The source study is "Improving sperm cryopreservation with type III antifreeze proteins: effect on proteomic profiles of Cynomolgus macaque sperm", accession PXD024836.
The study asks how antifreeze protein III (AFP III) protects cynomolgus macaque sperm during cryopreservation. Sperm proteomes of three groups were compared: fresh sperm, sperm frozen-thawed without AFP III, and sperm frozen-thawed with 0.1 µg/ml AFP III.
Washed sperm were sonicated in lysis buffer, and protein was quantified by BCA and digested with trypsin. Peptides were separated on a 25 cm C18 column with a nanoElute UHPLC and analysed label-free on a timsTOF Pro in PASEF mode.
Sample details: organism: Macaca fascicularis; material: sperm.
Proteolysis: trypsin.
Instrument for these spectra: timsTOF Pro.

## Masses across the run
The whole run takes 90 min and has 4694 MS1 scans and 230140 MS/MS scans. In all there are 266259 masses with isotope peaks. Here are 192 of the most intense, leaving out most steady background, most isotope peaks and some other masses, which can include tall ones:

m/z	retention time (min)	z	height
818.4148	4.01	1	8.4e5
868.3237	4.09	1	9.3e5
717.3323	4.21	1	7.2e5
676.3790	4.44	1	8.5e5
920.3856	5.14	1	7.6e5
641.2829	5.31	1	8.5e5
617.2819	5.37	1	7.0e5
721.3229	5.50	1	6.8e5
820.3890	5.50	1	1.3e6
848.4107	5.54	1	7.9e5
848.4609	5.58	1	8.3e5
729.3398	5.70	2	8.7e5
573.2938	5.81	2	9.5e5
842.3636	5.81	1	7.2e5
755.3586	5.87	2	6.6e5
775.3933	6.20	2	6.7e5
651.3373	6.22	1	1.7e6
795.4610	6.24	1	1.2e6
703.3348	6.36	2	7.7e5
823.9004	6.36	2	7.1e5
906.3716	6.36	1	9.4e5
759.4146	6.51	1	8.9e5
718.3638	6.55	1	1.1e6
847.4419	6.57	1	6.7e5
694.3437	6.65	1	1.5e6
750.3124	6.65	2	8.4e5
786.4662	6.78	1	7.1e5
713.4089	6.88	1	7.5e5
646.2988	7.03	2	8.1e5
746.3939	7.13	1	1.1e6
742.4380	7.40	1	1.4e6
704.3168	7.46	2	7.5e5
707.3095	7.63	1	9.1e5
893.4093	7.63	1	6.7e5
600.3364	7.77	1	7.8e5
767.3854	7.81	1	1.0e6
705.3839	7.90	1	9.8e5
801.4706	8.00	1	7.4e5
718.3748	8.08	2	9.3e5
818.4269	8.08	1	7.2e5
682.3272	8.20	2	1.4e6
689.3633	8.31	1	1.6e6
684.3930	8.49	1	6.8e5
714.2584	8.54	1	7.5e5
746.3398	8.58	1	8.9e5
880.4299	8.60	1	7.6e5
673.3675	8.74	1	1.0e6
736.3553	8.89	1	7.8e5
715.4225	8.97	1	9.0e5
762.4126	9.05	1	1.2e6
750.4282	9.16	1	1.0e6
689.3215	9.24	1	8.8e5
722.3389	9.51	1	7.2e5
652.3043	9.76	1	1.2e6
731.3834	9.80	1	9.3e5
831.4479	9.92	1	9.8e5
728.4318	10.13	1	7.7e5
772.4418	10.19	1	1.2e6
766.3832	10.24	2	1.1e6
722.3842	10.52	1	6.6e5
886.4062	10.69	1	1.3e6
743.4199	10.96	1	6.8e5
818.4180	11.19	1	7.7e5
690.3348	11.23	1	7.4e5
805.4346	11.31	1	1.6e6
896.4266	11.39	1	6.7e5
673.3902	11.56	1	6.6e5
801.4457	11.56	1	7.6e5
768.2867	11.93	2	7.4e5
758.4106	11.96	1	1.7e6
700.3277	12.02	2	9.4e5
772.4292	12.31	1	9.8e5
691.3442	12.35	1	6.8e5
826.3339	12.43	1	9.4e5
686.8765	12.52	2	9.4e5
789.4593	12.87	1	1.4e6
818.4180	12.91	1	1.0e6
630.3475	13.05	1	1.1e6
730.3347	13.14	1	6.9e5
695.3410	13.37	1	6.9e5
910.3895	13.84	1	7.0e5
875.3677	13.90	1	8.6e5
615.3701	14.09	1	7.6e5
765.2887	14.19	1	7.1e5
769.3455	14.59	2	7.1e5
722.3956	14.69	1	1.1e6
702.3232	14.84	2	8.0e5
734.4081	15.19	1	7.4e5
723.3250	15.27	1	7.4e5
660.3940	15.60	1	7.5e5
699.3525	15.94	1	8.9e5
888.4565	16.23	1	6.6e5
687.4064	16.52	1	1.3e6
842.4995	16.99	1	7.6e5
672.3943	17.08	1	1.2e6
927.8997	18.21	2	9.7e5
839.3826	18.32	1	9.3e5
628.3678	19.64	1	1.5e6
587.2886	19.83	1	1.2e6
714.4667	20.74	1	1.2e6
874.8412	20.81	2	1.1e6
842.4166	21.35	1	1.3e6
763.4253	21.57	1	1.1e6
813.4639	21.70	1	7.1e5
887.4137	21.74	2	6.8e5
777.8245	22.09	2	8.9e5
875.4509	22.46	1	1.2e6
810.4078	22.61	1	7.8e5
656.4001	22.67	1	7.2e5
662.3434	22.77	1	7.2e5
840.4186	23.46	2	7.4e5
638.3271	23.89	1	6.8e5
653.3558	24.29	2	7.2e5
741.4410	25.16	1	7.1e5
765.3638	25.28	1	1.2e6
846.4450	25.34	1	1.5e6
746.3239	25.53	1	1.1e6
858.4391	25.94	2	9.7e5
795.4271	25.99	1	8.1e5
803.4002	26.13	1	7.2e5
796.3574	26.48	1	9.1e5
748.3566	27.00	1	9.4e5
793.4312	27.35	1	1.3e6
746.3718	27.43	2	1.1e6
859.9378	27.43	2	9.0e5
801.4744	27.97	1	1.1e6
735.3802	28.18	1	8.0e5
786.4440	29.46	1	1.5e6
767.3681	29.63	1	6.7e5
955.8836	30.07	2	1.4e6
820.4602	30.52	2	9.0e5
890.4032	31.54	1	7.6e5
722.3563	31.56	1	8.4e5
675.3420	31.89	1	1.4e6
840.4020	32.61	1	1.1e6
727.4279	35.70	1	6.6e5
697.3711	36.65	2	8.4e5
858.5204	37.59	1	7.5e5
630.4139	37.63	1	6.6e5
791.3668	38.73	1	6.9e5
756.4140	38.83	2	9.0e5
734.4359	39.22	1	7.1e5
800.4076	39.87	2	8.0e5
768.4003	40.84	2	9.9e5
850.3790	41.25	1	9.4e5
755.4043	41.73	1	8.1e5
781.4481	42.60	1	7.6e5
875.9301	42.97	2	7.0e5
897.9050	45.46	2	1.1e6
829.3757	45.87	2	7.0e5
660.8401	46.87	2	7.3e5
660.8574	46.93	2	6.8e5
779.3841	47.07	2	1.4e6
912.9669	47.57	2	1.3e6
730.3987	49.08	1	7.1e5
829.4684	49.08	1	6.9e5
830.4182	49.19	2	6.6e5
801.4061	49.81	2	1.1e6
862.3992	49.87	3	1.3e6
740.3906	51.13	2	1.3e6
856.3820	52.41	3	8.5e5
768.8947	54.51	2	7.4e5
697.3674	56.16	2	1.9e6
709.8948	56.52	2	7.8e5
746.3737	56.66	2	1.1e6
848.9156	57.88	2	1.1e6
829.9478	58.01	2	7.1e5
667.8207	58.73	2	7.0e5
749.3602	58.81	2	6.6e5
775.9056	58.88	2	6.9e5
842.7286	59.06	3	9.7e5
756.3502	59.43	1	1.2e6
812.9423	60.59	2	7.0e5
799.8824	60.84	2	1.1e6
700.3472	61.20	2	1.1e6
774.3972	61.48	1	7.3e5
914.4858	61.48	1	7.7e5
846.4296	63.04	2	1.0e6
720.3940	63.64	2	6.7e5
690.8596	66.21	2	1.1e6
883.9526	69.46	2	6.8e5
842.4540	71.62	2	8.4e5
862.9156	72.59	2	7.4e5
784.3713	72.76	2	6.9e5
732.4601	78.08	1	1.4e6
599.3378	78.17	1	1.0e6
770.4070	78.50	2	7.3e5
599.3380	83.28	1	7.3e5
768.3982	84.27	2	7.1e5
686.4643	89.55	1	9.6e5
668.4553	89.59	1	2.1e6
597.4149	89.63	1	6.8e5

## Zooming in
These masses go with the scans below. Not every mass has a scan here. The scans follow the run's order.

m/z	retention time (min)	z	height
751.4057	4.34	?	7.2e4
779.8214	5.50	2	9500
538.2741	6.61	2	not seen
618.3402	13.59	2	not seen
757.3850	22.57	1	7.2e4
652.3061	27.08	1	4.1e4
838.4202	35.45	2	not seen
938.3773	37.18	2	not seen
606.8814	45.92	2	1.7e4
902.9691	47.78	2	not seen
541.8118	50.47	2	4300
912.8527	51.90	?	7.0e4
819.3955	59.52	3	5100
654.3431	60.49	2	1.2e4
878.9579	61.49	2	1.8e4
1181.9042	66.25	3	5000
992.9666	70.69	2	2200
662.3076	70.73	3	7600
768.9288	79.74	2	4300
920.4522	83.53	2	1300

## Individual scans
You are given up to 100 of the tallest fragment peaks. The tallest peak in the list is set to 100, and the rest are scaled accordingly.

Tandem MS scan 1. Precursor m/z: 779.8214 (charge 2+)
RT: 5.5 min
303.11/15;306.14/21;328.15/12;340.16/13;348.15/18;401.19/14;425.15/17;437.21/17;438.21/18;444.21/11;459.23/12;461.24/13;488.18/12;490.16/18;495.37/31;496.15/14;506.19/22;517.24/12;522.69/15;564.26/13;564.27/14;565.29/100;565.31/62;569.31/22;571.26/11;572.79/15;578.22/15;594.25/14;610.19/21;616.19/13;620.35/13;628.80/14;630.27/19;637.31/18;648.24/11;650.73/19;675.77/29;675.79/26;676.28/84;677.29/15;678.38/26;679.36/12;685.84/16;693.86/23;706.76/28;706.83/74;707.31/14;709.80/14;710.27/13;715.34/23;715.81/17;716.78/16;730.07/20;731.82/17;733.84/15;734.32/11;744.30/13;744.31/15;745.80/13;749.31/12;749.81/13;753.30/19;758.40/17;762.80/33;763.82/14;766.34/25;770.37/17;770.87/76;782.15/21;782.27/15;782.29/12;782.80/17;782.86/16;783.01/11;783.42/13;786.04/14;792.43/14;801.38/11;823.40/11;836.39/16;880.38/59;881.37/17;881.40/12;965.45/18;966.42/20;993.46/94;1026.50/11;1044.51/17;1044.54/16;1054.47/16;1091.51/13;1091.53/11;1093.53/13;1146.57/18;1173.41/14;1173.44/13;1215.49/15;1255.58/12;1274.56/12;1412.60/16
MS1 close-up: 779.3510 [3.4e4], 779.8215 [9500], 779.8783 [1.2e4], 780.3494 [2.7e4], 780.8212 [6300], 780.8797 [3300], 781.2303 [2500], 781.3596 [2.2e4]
Fragment ions: 328.15 b3-H2O | 488.18 b4-H2O | 506.19 b4 | 620.35 y5 | 675.79 y11(2+) | 744.31 y12(2+) | 966.42 y8
Best hit: AHHC[+57.0215]SAC[+57.0215]DSC[+57.0215]ILK 0.90

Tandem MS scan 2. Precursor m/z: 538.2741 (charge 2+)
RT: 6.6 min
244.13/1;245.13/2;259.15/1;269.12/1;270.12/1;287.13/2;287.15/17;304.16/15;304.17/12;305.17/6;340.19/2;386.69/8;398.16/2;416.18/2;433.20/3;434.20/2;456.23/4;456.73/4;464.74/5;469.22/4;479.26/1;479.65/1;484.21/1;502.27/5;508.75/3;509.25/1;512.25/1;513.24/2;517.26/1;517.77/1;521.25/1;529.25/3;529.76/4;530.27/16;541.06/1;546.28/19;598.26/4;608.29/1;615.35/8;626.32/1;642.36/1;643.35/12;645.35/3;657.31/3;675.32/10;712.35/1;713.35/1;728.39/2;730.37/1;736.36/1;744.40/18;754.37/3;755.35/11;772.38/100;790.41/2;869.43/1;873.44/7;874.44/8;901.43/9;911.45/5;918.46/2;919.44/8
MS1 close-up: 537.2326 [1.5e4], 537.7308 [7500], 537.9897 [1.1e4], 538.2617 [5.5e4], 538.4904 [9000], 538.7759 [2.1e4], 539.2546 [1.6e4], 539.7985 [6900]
Fragment ions: 287.13 y2-NH3 | 287.15 b2-NH3 | 304.16 y2 | 304.17 b2 | 386.69 y6(2+) | 416.18 y3-NH3 | 433.20 y3 | 456.23 y7-NH3(2+) | 456.73 y7-NH3(2+) M+1 | 464.74 y7(2+) | 469.22 internal PELE | 502.27 a4 | 512.25 b4-H2O | 513.24 b4-NH3 | 529.25 y4-NH3 | 529.76 parent-NH3(2+) | 530.27 b4 | 546.28 y4 | 598.26 internal PELEE | 615.35 a5 | 626.32 b5-NH3 | 643.35 b5 | 657.31 y5-H2O | 675.32 y5 | 754.37 y6-H2O | 755.35 y6-NH3 | 772.38 y6 | 873.44 a7 | 874.44 a7 M+1 | 901.43 b7 | 911.45 y7-NH3
Best hit: FRPELEER 0.99

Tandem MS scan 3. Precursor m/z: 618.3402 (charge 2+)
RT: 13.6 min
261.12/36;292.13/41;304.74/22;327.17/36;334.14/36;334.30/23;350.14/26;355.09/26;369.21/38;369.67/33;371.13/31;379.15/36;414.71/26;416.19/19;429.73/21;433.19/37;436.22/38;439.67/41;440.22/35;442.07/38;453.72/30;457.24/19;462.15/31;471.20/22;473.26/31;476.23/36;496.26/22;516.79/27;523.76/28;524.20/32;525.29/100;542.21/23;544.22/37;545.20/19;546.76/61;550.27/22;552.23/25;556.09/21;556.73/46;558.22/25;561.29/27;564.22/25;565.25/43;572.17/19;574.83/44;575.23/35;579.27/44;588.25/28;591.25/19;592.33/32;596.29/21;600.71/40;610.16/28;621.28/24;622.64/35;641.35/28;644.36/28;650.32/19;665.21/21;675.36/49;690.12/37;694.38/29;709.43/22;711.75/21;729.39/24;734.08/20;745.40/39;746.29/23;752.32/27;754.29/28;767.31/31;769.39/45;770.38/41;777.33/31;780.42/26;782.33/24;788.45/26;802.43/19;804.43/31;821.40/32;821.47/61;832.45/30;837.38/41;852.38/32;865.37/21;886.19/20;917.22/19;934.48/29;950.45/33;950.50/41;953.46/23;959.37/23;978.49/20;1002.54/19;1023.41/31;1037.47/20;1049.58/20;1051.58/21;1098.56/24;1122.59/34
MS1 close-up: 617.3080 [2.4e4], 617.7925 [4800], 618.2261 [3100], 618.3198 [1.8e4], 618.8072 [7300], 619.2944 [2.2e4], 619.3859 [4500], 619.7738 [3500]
Fragment ions: 436.22 b9-H2O(2+) | 473.26 y5-H2O | 516.79 y10-NH3(2+) | 525.29 y10(2+) | 574.83 y11(2+) | 592.33 y6 | 644.36 b6 | 675.36 y7-H2O | 745.40 b7 | 804.43 y8-NH3 | 821.47 y8 | 832.45 b8 | 950.50 y9 | 1002.54 b10 | 1049.58 y10
Best hit: SVVEKTTSGISK 0.99

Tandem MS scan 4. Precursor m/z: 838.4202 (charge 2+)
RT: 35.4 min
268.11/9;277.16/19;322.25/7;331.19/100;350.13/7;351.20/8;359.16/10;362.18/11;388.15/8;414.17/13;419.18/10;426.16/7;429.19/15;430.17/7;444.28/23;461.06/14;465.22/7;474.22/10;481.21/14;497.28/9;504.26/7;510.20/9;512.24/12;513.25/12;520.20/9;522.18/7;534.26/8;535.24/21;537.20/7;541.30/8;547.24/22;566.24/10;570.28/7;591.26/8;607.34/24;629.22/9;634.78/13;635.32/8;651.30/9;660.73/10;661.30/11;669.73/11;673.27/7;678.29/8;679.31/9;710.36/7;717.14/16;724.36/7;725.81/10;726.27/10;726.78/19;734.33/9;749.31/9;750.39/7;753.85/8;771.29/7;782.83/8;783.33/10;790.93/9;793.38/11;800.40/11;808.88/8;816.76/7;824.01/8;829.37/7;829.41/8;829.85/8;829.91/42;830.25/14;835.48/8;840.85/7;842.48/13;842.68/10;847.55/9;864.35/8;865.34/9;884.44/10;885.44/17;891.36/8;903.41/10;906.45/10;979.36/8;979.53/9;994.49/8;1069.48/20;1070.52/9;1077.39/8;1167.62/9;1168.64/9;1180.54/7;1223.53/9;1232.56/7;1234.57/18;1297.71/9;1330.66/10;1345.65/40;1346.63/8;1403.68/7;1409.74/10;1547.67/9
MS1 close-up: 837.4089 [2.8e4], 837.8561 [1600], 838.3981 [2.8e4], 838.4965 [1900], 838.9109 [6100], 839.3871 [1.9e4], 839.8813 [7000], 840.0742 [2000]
Fragment ions: 331.19 y3 | 444.28 y4 | 566.24 b5 | 607.34 y5 | 661.30 b6-H2O | 679.31 b6 | 829.41 parent-H2O(2+) | 829.91 parent-NH3(2+) | 884.44 y7 | 906.45 b8 | 979.53 y8-H2O | 1167.62 y10 | 1232.56 b10 | 1345.65 b11 | 1409.74 y12
Best hit: HENQGILNYYIPSK 0.99

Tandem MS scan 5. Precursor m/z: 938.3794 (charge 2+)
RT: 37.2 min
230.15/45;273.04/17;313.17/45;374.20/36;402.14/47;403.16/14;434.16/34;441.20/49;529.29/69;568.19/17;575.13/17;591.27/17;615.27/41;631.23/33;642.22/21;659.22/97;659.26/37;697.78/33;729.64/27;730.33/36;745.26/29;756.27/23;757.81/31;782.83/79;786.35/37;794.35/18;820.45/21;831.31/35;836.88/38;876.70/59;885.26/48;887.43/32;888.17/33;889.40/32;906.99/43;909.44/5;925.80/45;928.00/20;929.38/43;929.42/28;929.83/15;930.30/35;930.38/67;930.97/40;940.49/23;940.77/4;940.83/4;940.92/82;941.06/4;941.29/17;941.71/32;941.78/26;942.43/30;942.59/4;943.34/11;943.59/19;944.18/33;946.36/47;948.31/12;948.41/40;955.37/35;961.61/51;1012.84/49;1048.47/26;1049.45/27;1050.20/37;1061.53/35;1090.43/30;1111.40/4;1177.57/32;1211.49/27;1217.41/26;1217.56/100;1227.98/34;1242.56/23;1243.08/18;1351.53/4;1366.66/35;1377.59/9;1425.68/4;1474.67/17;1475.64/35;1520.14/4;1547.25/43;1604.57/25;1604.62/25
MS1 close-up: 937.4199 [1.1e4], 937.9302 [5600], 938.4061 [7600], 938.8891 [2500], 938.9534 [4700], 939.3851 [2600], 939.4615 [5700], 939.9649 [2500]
Fragment ions: 402.14 b4 | 631.23 a6 | 659.22 b6 | 756.27 b7 | 929.38 parent-H2O(2+) | 948.41 y8 | 1049.45 y9 | 1217.56 y11 | 1377.59 y12 | 1474.67 y13 | 1604.62 b15
Best hit: PC[+57.0215]GSPC[+57.0215]PATC[+57.0215]SSLNDPR 0.40

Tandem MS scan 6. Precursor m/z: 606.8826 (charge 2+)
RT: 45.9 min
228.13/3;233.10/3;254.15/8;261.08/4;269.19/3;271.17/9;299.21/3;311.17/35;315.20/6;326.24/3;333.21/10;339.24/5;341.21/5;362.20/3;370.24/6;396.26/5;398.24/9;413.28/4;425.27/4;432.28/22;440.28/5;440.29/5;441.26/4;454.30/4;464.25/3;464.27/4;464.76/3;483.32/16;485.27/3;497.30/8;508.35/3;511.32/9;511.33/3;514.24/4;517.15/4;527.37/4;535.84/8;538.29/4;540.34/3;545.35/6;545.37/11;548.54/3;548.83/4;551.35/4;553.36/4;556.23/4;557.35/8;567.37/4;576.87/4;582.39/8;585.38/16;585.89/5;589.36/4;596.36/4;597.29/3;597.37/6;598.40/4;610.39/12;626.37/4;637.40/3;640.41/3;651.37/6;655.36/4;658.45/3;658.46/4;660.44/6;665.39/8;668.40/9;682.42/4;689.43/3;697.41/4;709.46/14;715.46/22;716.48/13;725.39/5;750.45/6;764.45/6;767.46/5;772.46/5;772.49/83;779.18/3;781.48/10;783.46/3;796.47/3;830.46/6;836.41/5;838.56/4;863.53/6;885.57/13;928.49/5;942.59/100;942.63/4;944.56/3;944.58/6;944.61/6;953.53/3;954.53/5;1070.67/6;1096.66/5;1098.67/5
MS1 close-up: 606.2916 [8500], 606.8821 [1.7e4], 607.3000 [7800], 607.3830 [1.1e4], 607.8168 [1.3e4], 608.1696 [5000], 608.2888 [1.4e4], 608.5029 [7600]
Fragment ions: 254.15 b2-NH3 | 271.17 b2 | 311.17 b3-NH3 | 315.20 y3-H2O | 333.21 y3 | 341.21 internal LGGL | 432.28 y4 | 538.29 b6-NH3 | 545.37 y5 | 548.83 y11-NH3(2+) | 557.35 y11(2+) | 640.41 a7 | 651.37 b7-NH3 | 658.45 y6 | 668.40 b7 | 715.46 y7 | 764.45 b8-NH3 | 772.49 y8 | 781.48 b8 | 863.53 b9-NH3 | 885.57 y9 | 942.59 y10 | 1096.66 y11-NH3
Best hit: VK[+43.0058]GLGGLIVVSK 0.85 or [+43.0058]-VKGLGGLIVVSK 0.05
The site of the modification is ambiguous.

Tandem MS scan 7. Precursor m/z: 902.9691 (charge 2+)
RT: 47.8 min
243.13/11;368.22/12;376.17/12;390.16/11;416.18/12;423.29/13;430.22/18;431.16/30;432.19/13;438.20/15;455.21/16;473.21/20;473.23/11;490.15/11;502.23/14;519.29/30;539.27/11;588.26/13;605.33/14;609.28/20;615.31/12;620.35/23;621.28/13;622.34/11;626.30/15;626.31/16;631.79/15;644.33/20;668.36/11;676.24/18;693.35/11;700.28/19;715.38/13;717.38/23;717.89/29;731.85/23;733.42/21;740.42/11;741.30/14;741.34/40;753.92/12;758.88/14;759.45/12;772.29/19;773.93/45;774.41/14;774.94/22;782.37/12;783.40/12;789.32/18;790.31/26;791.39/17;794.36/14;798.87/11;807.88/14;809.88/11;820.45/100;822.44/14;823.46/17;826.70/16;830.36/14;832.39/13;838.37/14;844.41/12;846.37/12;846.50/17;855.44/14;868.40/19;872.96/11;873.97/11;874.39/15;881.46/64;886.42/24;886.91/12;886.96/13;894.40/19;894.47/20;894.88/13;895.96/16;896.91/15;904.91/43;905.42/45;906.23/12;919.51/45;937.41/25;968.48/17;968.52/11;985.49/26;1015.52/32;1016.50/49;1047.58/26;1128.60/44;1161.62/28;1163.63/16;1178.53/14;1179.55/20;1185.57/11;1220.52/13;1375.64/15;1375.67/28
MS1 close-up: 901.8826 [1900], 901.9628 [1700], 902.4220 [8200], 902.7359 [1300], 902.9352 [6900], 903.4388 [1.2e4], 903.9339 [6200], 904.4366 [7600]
Fragment ions: 455.21 b4-H2O | 519.29 y4 | 626.31 b5-H2O | 717.38 y12(2+) | 717.89 y12(2+) M+1 | 733.42 y6 | 741.34 b6-NH3 | 773.93 y13(2+) | 820.45 y7 | 868.40 b7-H2O | 886.42 b7 | 985.49 b8 | 1047.58 y9 | 1161.62 y10
Best hit: EELTK[+43.0058]NQVSLTC[+57.0215]LVK 0.90

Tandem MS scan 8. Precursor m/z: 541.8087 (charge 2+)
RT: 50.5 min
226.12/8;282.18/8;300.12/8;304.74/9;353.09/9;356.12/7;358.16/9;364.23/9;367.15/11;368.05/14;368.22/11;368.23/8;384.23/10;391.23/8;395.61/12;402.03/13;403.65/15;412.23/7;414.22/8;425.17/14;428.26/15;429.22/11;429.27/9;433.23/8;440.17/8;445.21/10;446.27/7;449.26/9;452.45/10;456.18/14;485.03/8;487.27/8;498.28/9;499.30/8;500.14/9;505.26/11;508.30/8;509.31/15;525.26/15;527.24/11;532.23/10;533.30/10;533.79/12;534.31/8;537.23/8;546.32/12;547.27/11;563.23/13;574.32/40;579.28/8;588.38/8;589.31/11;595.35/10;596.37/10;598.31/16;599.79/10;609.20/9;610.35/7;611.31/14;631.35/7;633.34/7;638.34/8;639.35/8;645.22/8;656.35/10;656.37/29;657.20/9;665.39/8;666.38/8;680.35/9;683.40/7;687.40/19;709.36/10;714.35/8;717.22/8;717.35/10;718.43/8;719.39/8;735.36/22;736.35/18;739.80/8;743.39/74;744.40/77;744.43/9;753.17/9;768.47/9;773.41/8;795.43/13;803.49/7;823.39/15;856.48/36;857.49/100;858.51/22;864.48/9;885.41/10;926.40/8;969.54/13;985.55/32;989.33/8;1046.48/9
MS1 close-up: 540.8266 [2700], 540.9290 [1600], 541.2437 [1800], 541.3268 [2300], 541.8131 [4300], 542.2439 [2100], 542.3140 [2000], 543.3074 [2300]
Fragment ions: 226.12 b2 | 509.31 b5 | 533.30 parent-NH3(2+) | 574.32 y5 | 610.35 a6 | 638.34 b6 | 687.40 y6 | 735.36 b7-NH3 | 857.49 y8 | 985.55 y9
Best hit: PQGILENAIK 0.65

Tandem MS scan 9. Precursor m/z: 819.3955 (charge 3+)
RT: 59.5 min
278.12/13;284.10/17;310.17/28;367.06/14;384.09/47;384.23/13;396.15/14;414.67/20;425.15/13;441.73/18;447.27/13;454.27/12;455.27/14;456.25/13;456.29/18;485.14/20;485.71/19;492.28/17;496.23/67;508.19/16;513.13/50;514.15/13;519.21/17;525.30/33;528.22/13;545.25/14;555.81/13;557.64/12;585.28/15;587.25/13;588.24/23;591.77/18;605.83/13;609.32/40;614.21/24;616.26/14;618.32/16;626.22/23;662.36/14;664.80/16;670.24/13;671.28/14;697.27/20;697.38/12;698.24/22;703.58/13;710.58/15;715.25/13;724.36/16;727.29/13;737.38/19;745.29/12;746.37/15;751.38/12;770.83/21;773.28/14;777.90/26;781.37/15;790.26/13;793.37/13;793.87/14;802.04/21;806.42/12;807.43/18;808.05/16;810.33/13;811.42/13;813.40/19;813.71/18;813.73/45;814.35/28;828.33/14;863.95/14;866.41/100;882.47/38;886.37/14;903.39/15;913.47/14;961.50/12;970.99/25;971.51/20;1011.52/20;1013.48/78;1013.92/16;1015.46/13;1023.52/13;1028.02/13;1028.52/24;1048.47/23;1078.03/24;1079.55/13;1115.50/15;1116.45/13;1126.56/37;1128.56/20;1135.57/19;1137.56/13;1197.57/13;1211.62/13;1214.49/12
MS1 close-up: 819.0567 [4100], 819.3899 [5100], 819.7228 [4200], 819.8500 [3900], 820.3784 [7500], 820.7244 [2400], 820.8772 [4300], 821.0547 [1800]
Fragment ions: 284.10 b2-NH3 | 384.23 y7(2+) | 441.73 y8(2+) | 454.27 y4 | 777.90 y14(2+) | 806.42 y15(2+) | 813.40 parent-H2O(3+) | 813.73 parent-NH3(3+) | 882.47 y8 | 913.47 y17(2+) | 961.50 y18-H2O(2+) | 1011.52 y9 | 1028.02 y19(2+) | 1028.52 y19(2+) M+1 | 1126.56 y21-H2O(2+) | 1135.57 y21(2+) | 1211.62 y11
Best hit: WNTDNTLGTEITVEDQ[+0.9840]LAHGLK 0.65

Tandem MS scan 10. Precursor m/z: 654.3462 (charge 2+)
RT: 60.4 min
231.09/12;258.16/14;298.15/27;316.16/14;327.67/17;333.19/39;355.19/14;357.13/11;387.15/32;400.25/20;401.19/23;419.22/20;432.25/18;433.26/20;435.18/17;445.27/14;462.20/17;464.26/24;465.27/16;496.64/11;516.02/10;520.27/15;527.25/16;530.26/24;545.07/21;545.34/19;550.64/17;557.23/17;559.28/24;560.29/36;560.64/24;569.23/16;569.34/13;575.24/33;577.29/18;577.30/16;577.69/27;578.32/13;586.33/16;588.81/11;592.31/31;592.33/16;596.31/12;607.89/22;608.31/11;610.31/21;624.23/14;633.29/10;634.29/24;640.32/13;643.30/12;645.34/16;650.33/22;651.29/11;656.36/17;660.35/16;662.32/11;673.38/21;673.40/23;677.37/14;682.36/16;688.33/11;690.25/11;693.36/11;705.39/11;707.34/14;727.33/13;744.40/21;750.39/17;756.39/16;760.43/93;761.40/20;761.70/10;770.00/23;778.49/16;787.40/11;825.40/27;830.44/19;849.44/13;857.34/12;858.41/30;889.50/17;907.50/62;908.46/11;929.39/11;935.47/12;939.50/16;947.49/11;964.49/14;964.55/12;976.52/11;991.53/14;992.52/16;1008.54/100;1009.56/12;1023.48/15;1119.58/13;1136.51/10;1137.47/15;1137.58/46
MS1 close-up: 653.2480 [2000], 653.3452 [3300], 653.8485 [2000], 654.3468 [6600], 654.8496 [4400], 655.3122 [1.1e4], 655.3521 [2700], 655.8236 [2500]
Fragment ions: 316.16 y2-NH3 | 333.19 y2 | 530.26 b5-H2O | 545.34 y4 | 560.29 y9-H2O(2+) | 645.34 parent-H2O(2+) | 656.36 y5-NH3 | 673.40 y5 | 760.43 y6 | 907.50 y7 | 1008.54 y8 | 1119.58 y9-H2O | 1137.58 y9
Best hit: GLETFSQLVWK 0.99

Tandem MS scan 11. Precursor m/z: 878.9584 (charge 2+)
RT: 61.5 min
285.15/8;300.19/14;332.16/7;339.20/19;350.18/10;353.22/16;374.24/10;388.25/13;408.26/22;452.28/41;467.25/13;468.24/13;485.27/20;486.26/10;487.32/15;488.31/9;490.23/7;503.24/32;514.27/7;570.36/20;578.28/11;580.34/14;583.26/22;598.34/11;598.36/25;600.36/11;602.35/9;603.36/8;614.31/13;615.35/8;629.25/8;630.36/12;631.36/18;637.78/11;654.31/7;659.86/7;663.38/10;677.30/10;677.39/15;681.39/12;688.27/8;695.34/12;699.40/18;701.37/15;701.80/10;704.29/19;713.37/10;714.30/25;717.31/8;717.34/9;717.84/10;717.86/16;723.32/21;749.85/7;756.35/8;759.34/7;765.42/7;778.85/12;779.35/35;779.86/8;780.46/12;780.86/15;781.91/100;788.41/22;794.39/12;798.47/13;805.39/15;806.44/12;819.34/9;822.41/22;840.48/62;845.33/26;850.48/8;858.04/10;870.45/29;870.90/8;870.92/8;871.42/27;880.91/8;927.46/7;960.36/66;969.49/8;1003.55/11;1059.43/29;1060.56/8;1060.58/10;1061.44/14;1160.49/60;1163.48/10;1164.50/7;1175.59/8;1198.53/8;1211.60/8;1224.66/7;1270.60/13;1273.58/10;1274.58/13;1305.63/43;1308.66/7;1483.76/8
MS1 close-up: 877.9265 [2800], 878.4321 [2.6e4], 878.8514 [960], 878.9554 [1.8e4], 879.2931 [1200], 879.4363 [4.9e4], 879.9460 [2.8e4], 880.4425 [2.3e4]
Fragment ions: 388.25 y3 | 452.28 b4 | 487.32 y4 | 602.35 y5 | 677.39 b6 | 717.34 y11(2+) | 788.41 y6 | 806.44 b7 | 822.41 y13(2+) | 870.45 parent-NH3(2+) | 969.49 b8 | 1270.60 b10 | 1305.63 y10
Best hit: LPLQPQEYWDVIQK 0.90
Probable co-eluting peptide: TVVGQITVDMMYGGMR, 2+, precursor 879.42. Ions: 300.19 b3 | 485.27 b5 | 583.26 y5 | 699.40 b7 | 714.30 y6 | 845.33 y7 | 960.36 y8 | 1059.43 y9

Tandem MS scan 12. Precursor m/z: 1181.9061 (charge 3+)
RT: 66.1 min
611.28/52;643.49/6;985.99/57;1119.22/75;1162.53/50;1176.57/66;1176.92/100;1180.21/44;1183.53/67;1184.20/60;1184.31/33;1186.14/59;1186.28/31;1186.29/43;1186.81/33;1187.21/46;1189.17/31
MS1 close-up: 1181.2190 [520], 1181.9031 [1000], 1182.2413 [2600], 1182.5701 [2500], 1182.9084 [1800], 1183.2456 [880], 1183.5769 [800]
Fragment ions: 1176.57 y20(2+)
Best hit: FVDNTGNFSLPVNFSLSM[+15.9949]LNPGRILEEEMTR 0.20 or FVDNTGNFSLPVNFSLSMLNPGRILEEEM[+15.9949]TR 0.20
The site of the modification is ambiguous.

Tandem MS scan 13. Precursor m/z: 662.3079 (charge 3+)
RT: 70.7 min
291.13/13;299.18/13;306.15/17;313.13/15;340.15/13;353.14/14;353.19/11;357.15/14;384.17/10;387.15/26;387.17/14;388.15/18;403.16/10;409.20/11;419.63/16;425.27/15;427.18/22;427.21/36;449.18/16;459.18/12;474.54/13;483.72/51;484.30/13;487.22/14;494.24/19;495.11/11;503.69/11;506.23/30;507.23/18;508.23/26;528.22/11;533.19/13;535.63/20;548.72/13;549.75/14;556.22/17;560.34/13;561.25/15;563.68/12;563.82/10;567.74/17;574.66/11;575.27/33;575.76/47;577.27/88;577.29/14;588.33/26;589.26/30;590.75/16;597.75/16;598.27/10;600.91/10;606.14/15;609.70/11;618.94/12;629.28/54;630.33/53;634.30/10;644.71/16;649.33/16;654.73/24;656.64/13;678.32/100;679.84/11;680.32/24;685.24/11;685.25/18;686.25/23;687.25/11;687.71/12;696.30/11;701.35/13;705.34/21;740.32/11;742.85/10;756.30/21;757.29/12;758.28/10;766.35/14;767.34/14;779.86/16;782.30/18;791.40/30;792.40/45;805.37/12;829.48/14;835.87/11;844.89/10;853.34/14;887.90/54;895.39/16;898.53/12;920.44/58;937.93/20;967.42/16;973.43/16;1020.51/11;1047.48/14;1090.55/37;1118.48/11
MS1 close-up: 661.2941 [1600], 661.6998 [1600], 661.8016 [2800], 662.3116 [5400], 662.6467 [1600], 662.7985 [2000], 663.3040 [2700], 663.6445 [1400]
Fragment ions: 306.15 y2 | 506.23 y4 | 577.27 y5 | 656.64 parent-NH3(3+) | 678.32 y6 | 766.35 b7 | 791.40 y7 | 895.39 b8 | 920.44 y8 | 1047.48 b10-H2O | 1090.55 y10
Best hit: IASEMAYEAVELTAAEMR 0.90

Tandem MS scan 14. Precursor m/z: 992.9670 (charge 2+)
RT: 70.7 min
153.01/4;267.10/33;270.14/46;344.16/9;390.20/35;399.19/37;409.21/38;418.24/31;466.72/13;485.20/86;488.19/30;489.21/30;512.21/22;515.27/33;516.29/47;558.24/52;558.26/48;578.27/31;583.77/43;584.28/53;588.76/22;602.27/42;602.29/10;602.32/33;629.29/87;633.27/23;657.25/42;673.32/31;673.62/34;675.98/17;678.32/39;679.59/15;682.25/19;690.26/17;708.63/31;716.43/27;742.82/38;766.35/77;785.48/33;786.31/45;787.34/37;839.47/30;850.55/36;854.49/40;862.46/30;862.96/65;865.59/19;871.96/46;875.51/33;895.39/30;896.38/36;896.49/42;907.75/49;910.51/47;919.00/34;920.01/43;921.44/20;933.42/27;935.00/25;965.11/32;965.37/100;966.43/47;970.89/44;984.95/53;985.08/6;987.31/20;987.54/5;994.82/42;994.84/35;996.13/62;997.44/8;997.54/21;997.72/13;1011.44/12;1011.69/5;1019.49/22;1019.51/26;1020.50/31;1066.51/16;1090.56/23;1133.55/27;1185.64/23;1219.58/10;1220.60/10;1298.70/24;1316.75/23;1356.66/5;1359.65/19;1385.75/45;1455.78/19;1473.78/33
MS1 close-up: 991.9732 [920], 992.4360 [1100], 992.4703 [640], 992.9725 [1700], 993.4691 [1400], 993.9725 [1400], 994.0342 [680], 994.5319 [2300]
Same neutral mass as scan 13, in a different charge state and at about the same time. The peaks in common include that scan's b7, b8, y6 and y10.
Fragment ions: 489.21 y4-NH3 | 678.32 y6 | 766.35 b7 | 895.39 b8 | 966.43 b9 | 1019.51 y9 | 1090.56 y10 | 1219.58 y11
Best hit: IASEMAYEAVELTAAEMR 0.60

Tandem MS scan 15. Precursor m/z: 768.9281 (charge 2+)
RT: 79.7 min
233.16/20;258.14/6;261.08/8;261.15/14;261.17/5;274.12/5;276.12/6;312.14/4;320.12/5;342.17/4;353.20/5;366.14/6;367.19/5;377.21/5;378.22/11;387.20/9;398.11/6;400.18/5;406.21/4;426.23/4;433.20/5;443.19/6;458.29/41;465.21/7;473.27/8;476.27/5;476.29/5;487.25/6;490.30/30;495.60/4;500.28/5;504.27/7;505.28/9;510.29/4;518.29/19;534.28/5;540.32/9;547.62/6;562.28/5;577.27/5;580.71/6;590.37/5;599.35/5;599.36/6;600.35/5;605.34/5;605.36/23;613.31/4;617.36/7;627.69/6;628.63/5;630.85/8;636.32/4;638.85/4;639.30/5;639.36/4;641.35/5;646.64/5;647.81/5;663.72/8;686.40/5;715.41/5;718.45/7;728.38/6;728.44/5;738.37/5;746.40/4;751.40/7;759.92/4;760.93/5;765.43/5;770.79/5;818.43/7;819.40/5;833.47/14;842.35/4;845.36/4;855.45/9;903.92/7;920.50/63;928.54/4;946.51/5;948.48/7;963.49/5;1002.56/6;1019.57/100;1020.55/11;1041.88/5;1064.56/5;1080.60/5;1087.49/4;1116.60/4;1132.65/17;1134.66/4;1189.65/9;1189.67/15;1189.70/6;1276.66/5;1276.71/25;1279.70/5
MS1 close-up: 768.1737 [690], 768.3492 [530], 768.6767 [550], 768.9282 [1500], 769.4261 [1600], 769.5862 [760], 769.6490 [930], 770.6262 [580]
Fragment ions: 233.16 a2 | 258.14 internal SGI | 261.15 b2 | 387.20 b4-H2O | 458.29 y4 | 490.30 a5 | 500.28 b5-H2O | 510.29 y9(2+) | 518.29 b5 | 599.35 b6-H2O | 605.36 y5 | 617.36 b6 | 638.85 y12(2+) | 718.45 y6 | 759.92 parent-H2O(2+) | 819.40 b8 | 833.47 y7 | 920.50 y8 | 1002.56 y9-NH3 | 1019.57 y9 | 1132.65 y10 | 1189.67 y11 | 1276.71 y12
Best hit: LFSGIVSDLFPTIK 0.99

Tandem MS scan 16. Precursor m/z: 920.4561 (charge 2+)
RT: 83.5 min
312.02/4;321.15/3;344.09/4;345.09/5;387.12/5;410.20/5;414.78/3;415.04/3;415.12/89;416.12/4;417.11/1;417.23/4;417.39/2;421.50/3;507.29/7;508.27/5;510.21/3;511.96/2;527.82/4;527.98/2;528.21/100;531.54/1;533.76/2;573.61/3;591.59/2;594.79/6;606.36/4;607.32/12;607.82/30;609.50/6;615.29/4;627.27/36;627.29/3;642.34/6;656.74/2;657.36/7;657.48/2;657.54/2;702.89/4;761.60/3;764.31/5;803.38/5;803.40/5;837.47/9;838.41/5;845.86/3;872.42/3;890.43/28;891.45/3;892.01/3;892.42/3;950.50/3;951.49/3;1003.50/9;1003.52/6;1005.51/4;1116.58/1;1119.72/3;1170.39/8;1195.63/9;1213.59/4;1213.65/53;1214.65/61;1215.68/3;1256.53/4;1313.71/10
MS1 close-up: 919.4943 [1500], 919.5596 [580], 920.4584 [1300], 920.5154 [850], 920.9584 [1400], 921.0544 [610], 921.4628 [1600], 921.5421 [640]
Fragment ions: 344.09 b3 | 415.12 b4 | 510.21 b5-H2O | 528.21 b5 | 607.32 y11(2+) | 627.29 b6 | 803.40 y7 | 872.42 y8-H2O | 890.43 y8 | 950.50 b9 | 1003.52 y9 | 1116.58 y10 | 1195.63 y11-H2O | 1213.65 y11 | 1214.65 y11 M+1
Best hit: C[+39.9949]AEALVPLLSNVNVSDR 0.70

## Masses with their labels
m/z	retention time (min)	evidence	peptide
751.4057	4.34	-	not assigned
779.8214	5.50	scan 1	AHHC[+57.0215]SAC[+57.0215]DSC[+57.0215]ILK
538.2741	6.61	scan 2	FRPELEER
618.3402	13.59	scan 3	SVVEKTTSGISK
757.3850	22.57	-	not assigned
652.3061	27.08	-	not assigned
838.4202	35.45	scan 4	HENQGILNYYIPSK
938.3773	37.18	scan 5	PC[+57.0215]GSPC[+57.0215]PATC[+57.0215]SSLNDPR (only a guess)
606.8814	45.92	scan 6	VK[+43.0058]GLGGLIVVSK (site uncertain)
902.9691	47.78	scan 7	EELTK[+43.0058]NQVSLTC[+57.0215]LVK
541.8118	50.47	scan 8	PQGILENAIK (uncertain)
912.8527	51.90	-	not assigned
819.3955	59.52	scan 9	WNTDNTLGTEITVEDQ[+0.9840]LAHGLK (uncertain)
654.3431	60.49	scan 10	GLETFSQLVWK
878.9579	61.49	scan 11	LPLQPQEYWDVIQK
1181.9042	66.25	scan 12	FVDNTGNFSLPVNFSLSM[+15.9949]LNPGRILEEEMTR (only a guess)
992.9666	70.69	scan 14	IASEMAYEAVELTAAEMR (uncertain)
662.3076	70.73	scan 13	IASEMAYEAVELTAAEMR
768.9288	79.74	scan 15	LFSGIVSDLFPTIK
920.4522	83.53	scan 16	C[+39.9949]AEALVPLLSNVNVSDR (uncertain)